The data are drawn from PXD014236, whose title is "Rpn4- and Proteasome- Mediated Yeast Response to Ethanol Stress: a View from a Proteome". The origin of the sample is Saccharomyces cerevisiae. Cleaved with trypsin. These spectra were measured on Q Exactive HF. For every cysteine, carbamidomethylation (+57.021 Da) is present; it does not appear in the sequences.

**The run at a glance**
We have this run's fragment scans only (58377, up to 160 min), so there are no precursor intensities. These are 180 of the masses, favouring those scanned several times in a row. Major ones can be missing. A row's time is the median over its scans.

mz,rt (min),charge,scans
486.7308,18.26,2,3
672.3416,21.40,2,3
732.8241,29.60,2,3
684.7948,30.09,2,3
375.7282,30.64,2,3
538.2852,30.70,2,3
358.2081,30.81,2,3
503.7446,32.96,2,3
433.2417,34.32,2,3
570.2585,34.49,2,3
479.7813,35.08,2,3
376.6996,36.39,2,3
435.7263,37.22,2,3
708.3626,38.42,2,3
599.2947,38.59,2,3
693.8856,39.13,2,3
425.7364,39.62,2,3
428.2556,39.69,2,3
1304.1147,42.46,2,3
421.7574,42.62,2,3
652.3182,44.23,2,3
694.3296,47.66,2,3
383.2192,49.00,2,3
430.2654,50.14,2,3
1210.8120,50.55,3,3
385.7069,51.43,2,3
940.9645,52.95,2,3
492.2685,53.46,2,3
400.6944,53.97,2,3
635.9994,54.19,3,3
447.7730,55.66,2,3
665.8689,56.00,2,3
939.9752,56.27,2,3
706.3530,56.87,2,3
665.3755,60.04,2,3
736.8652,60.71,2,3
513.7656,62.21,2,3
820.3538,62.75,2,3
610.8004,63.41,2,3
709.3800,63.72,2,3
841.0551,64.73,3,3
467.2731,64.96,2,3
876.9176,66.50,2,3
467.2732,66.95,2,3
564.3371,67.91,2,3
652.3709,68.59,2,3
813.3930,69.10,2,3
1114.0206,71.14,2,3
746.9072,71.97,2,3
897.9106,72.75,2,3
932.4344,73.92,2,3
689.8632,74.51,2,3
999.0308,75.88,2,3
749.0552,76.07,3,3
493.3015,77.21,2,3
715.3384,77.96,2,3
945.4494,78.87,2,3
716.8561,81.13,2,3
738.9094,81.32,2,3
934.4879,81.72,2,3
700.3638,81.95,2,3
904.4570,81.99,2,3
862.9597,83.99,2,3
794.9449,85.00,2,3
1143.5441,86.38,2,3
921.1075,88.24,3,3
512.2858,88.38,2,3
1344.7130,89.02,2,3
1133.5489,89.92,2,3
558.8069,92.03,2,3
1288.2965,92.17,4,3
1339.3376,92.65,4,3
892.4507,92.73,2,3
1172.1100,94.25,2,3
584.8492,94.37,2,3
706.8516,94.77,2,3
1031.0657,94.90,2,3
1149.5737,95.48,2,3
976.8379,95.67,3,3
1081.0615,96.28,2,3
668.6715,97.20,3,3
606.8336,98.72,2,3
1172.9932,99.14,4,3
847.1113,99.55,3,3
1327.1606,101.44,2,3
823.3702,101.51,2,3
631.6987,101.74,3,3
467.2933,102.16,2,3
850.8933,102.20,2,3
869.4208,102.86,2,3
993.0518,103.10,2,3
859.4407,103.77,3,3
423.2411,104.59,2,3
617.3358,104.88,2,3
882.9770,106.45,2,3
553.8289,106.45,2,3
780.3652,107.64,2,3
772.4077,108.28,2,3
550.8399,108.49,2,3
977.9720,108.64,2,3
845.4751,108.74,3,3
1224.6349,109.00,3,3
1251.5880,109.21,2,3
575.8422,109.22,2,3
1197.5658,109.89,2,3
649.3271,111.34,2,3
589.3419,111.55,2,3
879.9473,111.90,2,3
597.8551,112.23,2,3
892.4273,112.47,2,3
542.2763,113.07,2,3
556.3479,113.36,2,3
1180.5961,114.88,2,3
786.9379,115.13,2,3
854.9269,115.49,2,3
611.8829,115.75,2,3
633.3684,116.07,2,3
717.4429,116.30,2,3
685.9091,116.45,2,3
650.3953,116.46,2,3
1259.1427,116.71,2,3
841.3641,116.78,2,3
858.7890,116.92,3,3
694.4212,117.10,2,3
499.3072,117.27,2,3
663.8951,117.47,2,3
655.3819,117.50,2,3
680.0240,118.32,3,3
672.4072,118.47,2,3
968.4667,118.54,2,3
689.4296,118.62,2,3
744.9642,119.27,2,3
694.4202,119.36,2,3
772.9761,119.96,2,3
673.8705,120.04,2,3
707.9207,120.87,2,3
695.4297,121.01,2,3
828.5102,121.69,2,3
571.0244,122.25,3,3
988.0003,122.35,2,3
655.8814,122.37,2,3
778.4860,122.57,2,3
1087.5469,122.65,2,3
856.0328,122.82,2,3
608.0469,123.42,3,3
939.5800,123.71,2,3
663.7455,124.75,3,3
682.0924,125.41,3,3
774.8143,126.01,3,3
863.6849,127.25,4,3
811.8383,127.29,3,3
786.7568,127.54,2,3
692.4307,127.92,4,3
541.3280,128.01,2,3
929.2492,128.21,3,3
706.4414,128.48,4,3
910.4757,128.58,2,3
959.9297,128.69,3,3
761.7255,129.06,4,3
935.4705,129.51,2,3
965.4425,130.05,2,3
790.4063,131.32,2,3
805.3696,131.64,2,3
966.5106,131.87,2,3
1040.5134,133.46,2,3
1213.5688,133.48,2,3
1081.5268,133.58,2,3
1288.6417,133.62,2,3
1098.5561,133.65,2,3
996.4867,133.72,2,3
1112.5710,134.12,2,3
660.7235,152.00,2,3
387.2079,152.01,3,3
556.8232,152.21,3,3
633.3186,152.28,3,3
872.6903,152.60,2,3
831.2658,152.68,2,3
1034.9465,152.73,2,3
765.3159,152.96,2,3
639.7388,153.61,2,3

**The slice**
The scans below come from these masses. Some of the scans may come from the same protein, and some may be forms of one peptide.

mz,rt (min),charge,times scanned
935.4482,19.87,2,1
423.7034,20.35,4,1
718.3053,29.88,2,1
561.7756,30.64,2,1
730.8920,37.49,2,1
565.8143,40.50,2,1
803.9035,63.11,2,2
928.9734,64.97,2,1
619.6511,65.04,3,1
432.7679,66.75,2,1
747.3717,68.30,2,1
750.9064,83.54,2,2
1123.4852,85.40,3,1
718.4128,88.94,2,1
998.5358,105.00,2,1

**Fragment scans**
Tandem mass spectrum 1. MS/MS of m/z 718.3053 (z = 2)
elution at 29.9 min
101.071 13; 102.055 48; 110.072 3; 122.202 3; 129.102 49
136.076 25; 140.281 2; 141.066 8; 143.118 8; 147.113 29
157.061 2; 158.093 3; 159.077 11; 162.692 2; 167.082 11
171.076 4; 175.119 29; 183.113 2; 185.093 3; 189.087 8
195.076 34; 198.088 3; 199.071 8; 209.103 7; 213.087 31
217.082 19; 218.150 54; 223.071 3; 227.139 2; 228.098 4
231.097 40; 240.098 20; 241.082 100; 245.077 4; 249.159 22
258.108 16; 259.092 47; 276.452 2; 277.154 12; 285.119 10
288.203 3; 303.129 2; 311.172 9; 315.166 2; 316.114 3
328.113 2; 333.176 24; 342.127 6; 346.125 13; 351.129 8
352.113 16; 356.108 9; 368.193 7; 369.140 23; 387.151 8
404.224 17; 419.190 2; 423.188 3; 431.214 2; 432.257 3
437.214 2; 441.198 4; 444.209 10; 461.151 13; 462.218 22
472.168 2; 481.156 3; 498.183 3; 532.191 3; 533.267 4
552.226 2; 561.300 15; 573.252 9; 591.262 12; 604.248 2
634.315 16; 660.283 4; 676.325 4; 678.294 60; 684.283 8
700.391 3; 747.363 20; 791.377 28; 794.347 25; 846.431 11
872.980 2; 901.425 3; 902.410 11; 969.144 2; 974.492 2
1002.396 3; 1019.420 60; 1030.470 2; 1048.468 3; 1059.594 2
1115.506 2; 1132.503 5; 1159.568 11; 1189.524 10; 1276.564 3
Possible sequences: {"EEEEQLSEEDAK": "99%"}
Matched peaks:
Imm-Q	101.071
a1	102.055
y1-H2O	129.102
y1	147.113
internal-SE-CO	189.087
internal-SE-H2O	199.071
internal-SE	217.082
y2	218.150
a2	231.097
internal-EQ-H2O	240.098
b2-H2O	241.082
internal-ED	245.077
internal-EQ	258.108
b2	259.092
y3-H2O	315.166
internal-EDA	316.114
internal-SEE-H2O	328.113
y3	333.176
internal-SEE	346.125
internal-EEQ-H2O	369.140
internal-EEQ	387.151
y4-H2O	444.209
internal-SEED	461.151
y4	462.218
y5-H2O	573.252
y5	591.262
y6-H2O	660.283
y6	678.294
y7	791.377
y8-H2O	901.425
y8-NH3	902.410
y9-H2O	1030.470

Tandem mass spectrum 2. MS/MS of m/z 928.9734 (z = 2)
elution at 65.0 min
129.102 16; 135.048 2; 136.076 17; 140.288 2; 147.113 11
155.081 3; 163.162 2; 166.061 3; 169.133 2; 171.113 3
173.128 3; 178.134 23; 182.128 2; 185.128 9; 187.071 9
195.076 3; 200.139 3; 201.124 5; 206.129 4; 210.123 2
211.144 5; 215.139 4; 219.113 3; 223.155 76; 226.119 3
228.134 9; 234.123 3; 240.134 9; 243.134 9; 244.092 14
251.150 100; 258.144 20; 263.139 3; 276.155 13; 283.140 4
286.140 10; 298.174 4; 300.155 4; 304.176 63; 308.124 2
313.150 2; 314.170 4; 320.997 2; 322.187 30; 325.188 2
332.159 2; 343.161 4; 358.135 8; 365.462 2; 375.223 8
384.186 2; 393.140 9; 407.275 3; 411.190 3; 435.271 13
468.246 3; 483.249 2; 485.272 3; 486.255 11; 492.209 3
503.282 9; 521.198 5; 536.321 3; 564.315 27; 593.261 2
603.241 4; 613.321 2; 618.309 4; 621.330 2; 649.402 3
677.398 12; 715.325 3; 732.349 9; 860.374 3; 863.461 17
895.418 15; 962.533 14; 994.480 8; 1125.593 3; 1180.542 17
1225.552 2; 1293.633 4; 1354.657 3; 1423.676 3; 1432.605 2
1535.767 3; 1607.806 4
Possible sequences: {"HLALEIGEVYNDQVEK": "99%"}
Matched peaks:
y1-H2O	129.102
Imm-Y	136.076
y1	147.113
internal-IG	171.113
internal-LA	185.128
internal-GE	187.071
internal-QV-CO	200.139
internal-LE-CO	215.139
a2	223.155
internal-QV	228.134
internal-LE	243.134
internal-DQ	244.092
b2	251.150
y2-H2O	258.144
internal-VY	263.139
y2	276.155
internal-GEV	286.140
internal-EIG	300.155
b3-H2O	304.176
internal-ALE	314.170
b3	322.187
internal-DQV	343.161
internal-NDQ	358.135
y3	375.223
internal-YND	393.140
a4	407.275
b4	435.271
y4-H2O	485.272
y4-NH3	486.255
internal-VYND	492.209
y4	503.282
internal-YNDQ	521.198
a5	536.321
b5	564.315
y5	618.309
a6	649.402
b6	677.398
y6-NH3	715.325
y6	732.349
b8	863.461
y7	895.418
b9	962.533
y8	994.480
b10	1125.593
y10	1180.542
y11	1293.633
b12	1354.657
y13	1535.767

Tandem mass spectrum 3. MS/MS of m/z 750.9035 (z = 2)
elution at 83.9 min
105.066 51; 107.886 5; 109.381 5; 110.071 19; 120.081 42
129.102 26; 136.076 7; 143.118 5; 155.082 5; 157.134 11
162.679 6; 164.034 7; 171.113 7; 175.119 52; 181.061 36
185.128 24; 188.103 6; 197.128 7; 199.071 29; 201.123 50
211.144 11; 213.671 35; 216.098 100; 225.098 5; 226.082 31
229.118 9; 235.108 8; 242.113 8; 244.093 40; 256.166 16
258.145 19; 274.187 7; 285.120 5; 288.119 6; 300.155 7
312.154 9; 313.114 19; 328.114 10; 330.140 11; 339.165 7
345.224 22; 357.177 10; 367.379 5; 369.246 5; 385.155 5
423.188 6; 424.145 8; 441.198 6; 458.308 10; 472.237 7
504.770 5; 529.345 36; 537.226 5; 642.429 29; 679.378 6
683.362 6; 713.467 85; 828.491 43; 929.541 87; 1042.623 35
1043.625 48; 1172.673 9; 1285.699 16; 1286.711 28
Possible sequences: {"SQNELTDAIALAVR": "99%"}
Matched peaks:
internal-AV-CO	143.118
internal-AI-CO	157.134
internal-AV	171.113
y1	175.119
internal-AI	185.128
a2	188.103
b2-NH3	199.071
b2	216.098
internal-NE-H2O	226.082
internal-NE	244.093
internal-AIA	256.166
y2	274.187
internal-TDA	288.119
internal-DAI	300.155
b3-NH3	313.114
b3	330.140
internal-NEL-H2O	339.165
y3	345.224
internal-NEL	357.177
internal-AIAL	369.246
y4	458.308
y5	529.345
y6	642.429
y7	713.467
y8	828.491
y9	929.541
y10	1042.623
y12	1285.699

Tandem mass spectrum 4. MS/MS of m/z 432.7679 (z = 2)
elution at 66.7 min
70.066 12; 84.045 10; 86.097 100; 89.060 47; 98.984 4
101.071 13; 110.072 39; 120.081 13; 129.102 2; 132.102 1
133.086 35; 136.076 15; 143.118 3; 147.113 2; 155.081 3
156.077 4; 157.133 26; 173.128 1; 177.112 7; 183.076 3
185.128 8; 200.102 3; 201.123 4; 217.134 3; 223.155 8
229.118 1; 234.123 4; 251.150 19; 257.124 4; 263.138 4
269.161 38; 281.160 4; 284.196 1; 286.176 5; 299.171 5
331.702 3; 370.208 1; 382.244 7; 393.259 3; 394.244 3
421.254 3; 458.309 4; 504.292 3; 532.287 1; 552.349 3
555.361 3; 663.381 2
Possible sequences: {"LAQGLLHL": "99%"}
Matched peaks:
Imm-Q-NH3	84.045
Imm-L/I	86.097
Imm-Q	101.071
Imm-H	110.072
y1	132.102
a2	157.133
b2	185.128
internal-AQ	200.102
y2-H2O	251.150
internal-AQG	257.124
y2	269.161
internal-GLL	284.196
internal-QGL	299.171
b4	370.208
y3	382.244
internal-GLLH	421.254
y5	552.349
y6-NH3	663.381

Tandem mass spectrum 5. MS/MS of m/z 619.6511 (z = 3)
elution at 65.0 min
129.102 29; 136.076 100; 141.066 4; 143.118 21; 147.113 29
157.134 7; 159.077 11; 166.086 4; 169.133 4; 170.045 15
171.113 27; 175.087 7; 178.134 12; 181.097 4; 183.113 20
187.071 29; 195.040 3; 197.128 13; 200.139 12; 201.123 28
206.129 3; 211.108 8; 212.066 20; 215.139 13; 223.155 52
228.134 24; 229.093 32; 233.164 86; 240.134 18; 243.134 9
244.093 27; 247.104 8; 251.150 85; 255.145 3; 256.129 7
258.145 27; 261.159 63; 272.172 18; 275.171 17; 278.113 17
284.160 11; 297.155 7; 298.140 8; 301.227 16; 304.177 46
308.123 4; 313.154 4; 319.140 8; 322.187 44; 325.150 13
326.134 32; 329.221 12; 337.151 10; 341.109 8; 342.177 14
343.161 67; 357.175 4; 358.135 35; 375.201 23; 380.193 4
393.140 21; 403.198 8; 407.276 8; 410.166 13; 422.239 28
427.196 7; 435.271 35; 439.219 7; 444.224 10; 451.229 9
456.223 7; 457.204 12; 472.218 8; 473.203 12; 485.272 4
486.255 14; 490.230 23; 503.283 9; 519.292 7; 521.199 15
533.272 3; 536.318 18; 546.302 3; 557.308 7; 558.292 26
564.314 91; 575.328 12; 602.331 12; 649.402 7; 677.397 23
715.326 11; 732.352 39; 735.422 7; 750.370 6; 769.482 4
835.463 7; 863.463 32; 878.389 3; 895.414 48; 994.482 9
The same neutral mass as scan 2, in a different charge state and at about the same time. The peaks in common include scan 2's b5, b6, b8, y1, y4, y6, y7 and y8.
Possible sequences: {"HLALEIGEVYNDQVEK": "99%"}
Matched peaks:
y1-H2O	129.102
Imm-Y	136.076
y1	147.113
a2	223.155
b2	251.150
y2-H2O	258.145
b3-H2O	304.177
b3	322.187
internal-DQV	343.161
internal-QVE	357.175
internal-NDQ	358.135
internal-YND	393.140
a4	407.276
b4	435.271
internal-NDQV	457.204
y4-H2O	485.272
y4-NH3	486.255
y4	503.283
internal-YNDQ	521.199
a5	536.318
b5-H2O	546.302
b5	564.314
a6	649.402
b6	677.397
y6-NH3	715.326
y6	732.352
a8	835.463
b8	863.463
y7-NH3	878.389
y7	895.414
y8	994.482

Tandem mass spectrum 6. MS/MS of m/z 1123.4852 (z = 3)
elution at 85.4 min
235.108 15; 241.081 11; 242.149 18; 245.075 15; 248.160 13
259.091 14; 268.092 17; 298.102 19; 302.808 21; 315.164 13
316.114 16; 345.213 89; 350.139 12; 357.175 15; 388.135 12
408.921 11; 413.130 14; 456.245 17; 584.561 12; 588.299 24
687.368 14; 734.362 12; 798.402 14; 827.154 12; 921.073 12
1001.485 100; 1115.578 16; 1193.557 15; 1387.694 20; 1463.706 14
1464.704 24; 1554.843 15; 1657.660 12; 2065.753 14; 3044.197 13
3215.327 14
Possible sequences: {"GEEDADEEETAEGQTNSISDFLGEQVNEPTK": "60%"}
Matched peaks:
internal-EE-H2O	241.081
internal-ED	245.075
y2	248.160
internal-EE	259.091
b3-H2O	298.102
internal-NSI	315.164
b3	316.114
y3	345.213
internal-EQV	357.175
internal-EEE	388.135
b4-H2O	413.130
y4-H2O	456.245
y5	588.299
y6	687.368
y7-NH3	798.402
y9	1001.485
y13	1463.706
y13 isotope	1464.704

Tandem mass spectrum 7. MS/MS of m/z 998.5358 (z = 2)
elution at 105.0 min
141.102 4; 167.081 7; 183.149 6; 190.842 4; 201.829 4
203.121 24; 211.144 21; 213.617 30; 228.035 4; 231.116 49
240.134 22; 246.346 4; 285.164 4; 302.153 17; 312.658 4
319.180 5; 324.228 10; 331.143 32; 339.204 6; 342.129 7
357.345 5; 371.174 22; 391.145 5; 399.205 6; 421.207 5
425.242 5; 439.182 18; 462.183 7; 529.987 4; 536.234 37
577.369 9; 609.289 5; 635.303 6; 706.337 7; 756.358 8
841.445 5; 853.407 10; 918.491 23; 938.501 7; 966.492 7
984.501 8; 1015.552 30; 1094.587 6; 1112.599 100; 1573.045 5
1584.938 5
Possible sequences: {"MVACVPLLPPPEDVAFLK": "90%"}
Matched peaks:
internal-PL-CO	183.149
a2	203.121
internal-PL	211.144
b2	231.116
b3	302.153
internal-PLL	324.228
internal-VAC	331.143
internal-PED	342.129
internal-PPPE	421.207
internal-PPED	439.182
b4	462.183
internal-PPPED	536.234
y5	577.369
internal-PPEDVA	609.289
internal-PPPEDV	635.303
y8	918.491
y9	1015.552
y10-H2O	1094.587
y10	1112.599

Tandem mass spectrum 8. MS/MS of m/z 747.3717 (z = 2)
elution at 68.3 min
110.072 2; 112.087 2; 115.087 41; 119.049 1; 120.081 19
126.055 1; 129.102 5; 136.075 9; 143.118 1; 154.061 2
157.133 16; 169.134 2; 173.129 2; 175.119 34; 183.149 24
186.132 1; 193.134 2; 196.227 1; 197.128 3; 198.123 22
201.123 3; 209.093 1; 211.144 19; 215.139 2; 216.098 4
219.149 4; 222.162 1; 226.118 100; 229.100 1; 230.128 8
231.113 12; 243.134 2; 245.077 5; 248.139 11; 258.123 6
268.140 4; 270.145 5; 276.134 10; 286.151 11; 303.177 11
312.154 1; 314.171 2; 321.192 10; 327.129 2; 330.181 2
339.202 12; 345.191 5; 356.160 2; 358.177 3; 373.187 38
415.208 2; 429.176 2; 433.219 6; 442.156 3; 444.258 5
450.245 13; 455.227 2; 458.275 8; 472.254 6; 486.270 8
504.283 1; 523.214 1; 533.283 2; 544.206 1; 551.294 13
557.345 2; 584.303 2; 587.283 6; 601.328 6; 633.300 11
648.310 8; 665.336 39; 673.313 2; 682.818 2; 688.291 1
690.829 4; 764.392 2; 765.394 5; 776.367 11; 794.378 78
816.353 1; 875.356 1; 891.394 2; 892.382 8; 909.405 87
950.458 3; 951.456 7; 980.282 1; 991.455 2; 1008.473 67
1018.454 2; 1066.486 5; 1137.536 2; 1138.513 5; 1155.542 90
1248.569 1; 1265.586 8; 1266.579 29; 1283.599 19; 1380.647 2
Possible sequences: {"LPQFVDENTFQR": "99%"}
Matched peaks:
Imm-R-NH3	112.087
Imm-F	120.081
y1	175.119
a2	183.149
b2-H2O	193.134
internal-PQ-CO	198.123
b2	211.144
internal-NT	216.098
internal-PQ	226.118
internal-DE	245.077
internal-QF-CO	248.139
internal-QF	276.134
y2-NH3	286.151
y2	303.177
b3-H2O	321.192
b3	339.202
internal-PQF	373.187
y3-NH3	433.219
y3	450.245
a4	458.275
internal-PQFV	472.254
b4	486.270
y4-H2O	533.283
y4	551.294
internal-PQFVD	587.283
y10-H2O²⁺	633.300
y5-NH3	648.310
y5	665.336
y11²⁺	690.829
y6-H2O	776.367
y6	794.378
y7-H2O	891.394
y7-NH3	892.382
y7	909.405
y8-NH3	991.455
y8	1008.473
y9-H2O	1137.536
y9-NH3	1138.513
y9	1155.542
y10-H2O	1265.586
y10-NH3	1266.579
y10	1283.599
y11	1380.647

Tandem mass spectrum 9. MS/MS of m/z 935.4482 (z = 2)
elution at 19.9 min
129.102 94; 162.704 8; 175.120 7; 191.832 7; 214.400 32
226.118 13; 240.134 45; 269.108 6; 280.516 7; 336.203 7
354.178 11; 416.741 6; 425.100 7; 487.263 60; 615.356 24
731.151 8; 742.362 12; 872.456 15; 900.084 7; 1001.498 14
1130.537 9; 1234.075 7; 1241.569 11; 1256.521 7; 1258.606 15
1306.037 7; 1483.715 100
Possible sequences: {"(ac)-SEKPQQEEQEKPQSR": "99%"}
Matched peaks:
y1	175.120
internal-PQ	226.118
internal-PQQ	354.178
y4	487.263
y5	615.356
y12²⁺	742.362
y7	872.456
y8	1001.498
y9	1130.537
y10-NH3	1241.569
y10	1258.606
y12	1483.715

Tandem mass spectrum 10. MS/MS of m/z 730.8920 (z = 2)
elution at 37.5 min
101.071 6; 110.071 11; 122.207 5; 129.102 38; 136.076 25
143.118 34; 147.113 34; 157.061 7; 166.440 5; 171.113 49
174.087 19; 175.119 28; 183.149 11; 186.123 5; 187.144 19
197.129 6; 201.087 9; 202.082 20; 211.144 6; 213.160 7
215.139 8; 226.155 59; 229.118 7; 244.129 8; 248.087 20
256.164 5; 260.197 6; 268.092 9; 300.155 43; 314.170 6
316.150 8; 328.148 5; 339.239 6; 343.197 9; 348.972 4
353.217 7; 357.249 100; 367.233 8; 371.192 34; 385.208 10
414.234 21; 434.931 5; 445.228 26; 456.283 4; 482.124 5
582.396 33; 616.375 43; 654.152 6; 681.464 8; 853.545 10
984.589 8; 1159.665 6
Possible sequences: {"NSTSSMTAVPKPLK": "99%"}
Matched peaks:
y1-H2O	129.102
y1	147.113
a2	174.087
b2	202.082
y2	260.197
y3-H2O	339.239
y3	357.249
y5	582.396
y6	681.464
y8	853.545
y9	984.589

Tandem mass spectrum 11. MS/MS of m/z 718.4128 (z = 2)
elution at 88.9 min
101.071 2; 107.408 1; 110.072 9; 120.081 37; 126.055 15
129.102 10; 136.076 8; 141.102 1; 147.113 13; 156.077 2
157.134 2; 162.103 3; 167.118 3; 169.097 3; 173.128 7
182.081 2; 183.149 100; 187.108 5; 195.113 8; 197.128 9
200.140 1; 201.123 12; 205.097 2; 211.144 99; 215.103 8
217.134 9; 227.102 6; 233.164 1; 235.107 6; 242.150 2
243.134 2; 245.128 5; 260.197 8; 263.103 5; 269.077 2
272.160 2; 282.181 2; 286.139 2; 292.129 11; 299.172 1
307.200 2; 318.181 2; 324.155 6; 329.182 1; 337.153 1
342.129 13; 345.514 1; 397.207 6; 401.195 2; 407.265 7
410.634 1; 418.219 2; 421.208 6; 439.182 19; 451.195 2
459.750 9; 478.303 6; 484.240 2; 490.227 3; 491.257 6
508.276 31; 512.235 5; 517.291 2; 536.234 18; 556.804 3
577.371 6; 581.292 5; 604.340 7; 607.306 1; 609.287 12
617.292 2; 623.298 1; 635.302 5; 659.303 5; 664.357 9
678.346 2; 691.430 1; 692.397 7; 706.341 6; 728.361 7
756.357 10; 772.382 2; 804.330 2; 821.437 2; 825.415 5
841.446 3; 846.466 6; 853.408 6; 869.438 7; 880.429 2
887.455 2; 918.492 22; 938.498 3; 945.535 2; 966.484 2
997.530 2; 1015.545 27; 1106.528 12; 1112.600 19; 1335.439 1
Against scan 7, the neutral mass is about 560.25 Da lighter. Recurring here: that scan's y5, y8, y9 and y10.
Possible sequences: {"PLLPPPEDVAFLK": "99%"}
Matched peaks:
Imm-F	120.081
y1-H2O	129.102
y1	147.113
internal-PP-CO	167.118
a2	183.149
internal-DV-CO	187.108
internal-PP	195.113
b2	211.144
internal-DV	215.103
internal-PE	227.102
y2	260.197
internal-DVA	286.139
internal-VAF	318.181
internal-PPE	324.155
internal-PED	342.129
y3	407.265
internal-PPPE	421.208
internal-PPED	439.182
y8²⁺	459.750
y4	478.303
y9²⁺	508.276
internal-PEDVA	512.235
internal-PPPED	536.234
y10²⁺	556.804
y5	577.371
y11-H2O²⁺	604.340
internal-PPEDVA	609.287
internal-PPPEDV	635.302
internal-PEDVAF	659.303
y6	692.397
y7	821.437
b8-H2O	841.446
y8	918.492
y9-H2O	997.530
y9	1015.545
y10	1112.600

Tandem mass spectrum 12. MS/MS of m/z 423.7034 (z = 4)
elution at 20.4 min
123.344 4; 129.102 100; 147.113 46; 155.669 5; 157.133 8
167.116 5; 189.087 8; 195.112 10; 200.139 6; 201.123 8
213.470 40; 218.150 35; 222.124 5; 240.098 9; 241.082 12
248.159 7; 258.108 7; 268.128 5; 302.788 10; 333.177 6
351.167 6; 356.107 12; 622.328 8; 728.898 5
Relative to scan 1, this peptide measures about 256.19 Da heavier. Recurring here: that scan's y1, y2 and y3.
Possible sequences: {"KKEEEEQLSEEDAK": "90%"}
Matched peaks:
b2²⁺	129.102
y1	147.113
y2-H2O	200.139
y2-NH3	201.123
y2	218.150
internal-EQ-H2O	240.098
internal-EQ	258.108
y3	333.177

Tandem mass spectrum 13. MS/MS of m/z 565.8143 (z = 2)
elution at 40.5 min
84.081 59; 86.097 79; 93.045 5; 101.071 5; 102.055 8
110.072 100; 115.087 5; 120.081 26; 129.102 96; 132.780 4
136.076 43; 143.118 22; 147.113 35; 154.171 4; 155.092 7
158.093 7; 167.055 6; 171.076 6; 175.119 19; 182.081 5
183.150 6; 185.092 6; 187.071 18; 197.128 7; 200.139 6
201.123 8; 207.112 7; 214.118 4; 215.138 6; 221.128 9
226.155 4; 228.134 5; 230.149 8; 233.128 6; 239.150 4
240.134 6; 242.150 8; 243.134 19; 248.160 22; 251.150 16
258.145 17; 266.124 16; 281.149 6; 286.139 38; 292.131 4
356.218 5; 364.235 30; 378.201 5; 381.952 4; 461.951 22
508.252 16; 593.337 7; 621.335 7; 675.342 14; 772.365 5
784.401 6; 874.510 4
Possible sequences: {"HQLELYVTK": "85%"}
Matched peaks:
Imm-K-NH3	84.081
Imm-L/I	86.097
Imm-Q	101.071
Imm-E	102.055
Imm-H	110.072
y1-H2O	129.102
Imm-Y	136.076
y1	147.113
y2-H2O	230.149
y2	248.160
b2	266.124
internal-LEL	356.218
b4	508.252
a5	593.337
b5	621.335
b6	784.401

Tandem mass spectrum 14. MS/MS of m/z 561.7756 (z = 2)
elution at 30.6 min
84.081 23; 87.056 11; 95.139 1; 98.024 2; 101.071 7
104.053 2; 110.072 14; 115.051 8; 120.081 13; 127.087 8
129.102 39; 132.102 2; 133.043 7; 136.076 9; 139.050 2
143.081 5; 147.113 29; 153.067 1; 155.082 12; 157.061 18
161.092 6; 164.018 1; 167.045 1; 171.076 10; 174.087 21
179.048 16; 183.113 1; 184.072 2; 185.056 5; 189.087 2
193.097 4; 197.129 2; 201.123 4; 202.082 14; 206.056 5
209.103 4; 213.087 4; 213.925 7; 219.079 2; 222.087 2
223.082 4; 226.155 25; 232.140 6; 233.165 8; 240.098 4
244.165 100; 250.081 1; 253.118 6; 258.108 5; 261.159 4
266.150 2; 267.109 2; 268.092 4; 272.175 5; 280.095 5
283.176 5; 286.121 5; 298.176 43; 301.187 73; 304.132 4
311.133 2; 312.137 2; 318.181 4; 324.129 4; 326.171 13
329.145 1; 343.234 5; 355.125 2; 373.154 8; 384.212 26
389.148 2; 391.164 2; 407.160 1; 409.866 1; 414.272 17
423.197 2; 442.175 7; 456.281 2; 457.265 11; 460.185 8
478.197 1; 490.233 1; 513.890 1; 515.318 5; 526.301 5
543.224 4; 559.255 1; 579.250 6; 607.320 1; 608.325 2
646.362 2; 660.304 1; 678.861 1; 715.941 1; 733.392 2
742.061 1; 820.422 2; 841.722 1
Compared with scan 10, this peptide measures about 338.23 Da lighter. Recurring here: that scan's b2 and y1. Shifted by that mass: that scan's y5 to 244.165 (y2 here), y6 to 343.234 (y3 here), y8 to 515.318 (y5 here), y9 to 646.362 (y6 here).
Possible sequences: {"NSTSSMTAVPK": "99%"}
Matched peaks:
Imm-K-NH3	84.081
a1	87.056
Imm-M	104.053
y1-H2O	129.102
y1	147.113
a2	174.087
b2-H2O	184.072
b2-NH3	185.056
b2	202.082
y2-H2O	226.155
y2	244.165
internal-MTA-H2O	286.121
internal-MTA	304.132
y3	343.234
internal-SMTA	391.164
internal-TSSM	407.160
y4	414.272
y5	515.318
y6	646.362
y7	733.392
y8	820.422

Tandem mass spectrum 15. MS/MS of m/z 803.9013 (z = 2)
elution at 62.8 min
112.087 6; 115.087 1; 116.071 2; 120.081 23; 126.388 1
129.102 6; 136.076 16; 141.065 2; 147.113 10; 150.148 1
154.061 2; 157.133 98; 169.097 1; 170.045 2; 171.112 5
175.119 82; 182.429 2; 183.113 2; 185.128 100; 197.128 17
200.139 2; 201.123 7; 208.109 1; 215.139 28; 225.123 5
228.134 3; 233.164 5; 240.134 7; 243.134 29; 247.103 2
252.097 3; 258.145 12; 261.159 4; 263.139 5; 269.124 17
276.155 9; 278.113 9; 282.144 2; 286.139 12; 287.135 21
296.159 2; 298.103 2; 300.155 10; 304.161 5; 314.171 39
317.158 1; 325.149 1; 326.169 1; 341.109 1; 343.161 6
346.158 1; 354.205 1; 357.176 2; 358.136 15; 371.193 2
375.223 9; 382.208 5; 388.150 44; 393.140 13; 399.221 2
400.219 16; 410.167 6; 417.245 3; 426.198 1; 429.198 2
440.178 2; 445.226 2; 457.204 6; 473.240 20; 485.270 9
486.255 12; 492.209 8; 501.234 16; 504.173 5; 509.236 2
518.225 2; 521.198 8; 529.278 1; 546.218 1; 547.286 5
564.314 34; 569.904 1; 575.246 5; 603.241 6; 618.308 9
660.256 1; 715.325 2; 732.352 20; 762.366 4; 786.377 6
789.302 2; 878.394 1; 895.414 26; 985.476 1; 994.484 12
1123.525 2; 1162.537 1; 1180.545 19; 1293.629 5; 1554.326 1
Relative to scan 5, this peptide measures about 250.14 Da lighter. Recurring here: scan 5's y1, y6, y7 and y8. Moved by the same mass: scan 5's b4 to 185.128 (b2 here), b5 to 314.171 (b3 here).
Possible sequences: {"ALEIGEVYNDQVEK": "99%"}
Matched peaks:
y1-H2O	129.102
Imm-Y	136.076
y1	147.113
a2	157.133
internal-IG	171.112
b2	185.128
internal-QV-CO	200.139
internal-LE-CO	215.139
internal-LE-H2O	225.123
internal-QV	228.134
internal-LE	243.134
y2-H2O	258.145
internal-VY	263.139
y2	276.155
internal-YN	278.113
internal-EIG-H2O	282.144
internal-GEV	286.139
b3-H2O	296.159
internal-EIG	300.155
b3	314.171
internal-DQV	343.161
internal-QVE	357.176
internal-NDQ	358.136
y3	375.223
internal-YND	393.140
internal-IGEV	399.221
internal-EIGE	429.198
internal-NDQV	457.204
y4-H2O	485.270
y4-NH3	486.255
internal-VYND	492.209
internal-YNDQ	521.198
y5	618.308
y6-NH3	715.325
y6	732.352
y7-NH3	878.394
y7	895.414
y8	994.484
y9	1123.525
y10-H2O	1162.537
y10	1180.545
y11	1293.629

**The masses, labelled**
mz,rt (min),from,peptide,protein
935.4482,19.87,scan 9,(ac)-SEKPQQEEQEKPQSR,LHP1
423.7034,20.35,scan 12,KKEEEEQLSEEDAK,RPN1
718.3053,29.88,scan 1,EEEEQLSEEDAK,RPN1
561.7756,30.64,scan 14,NSTSSMTAVPK,RPN1
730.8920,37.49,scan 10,NSTSSMTAVPKPLK,RPN1
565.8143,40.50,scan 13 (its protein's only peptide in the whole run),HQLELYVTK,SRN2 (rests on one peptide)
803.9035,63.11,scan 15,ALEIGEVYNDQVEK,RPN1
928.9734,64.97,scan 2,HLALEIGEVYNDQVEK,RPN1
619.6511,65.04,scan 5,HLALEIGEVYNDQVEK,RPN1
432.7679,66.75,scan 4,LAQGLLHL,RPN1
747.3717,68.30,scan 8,LPQFVDENTFQR,RPN1
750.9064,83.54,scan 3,SQNELTDAIALAVR,RPN1
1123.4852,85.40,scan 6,GEEDADEEETAEGQTNSISDFLGEQVNEPTK (uncertain),"RPN1, if the peptide is right"
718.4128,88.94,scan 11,PLLPPPEDVAFLK,RPN1
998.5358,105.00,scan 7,MVACVPLLPPPEDVAFLK,RPN1

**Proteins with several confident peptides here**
- Scans 1, 2, 3, 4, 5, 7, 8, 10, 11, 12, 14 and 15: 11 peptides of 26S proteasome regulatory subunit RPN1 (RPN1, P38764). These scans cover residues 31-44, 77-90, 156-171, 233-244, 249-266, 274-287 and 850-857 of its 993 residues. Scan 6 may belong here too.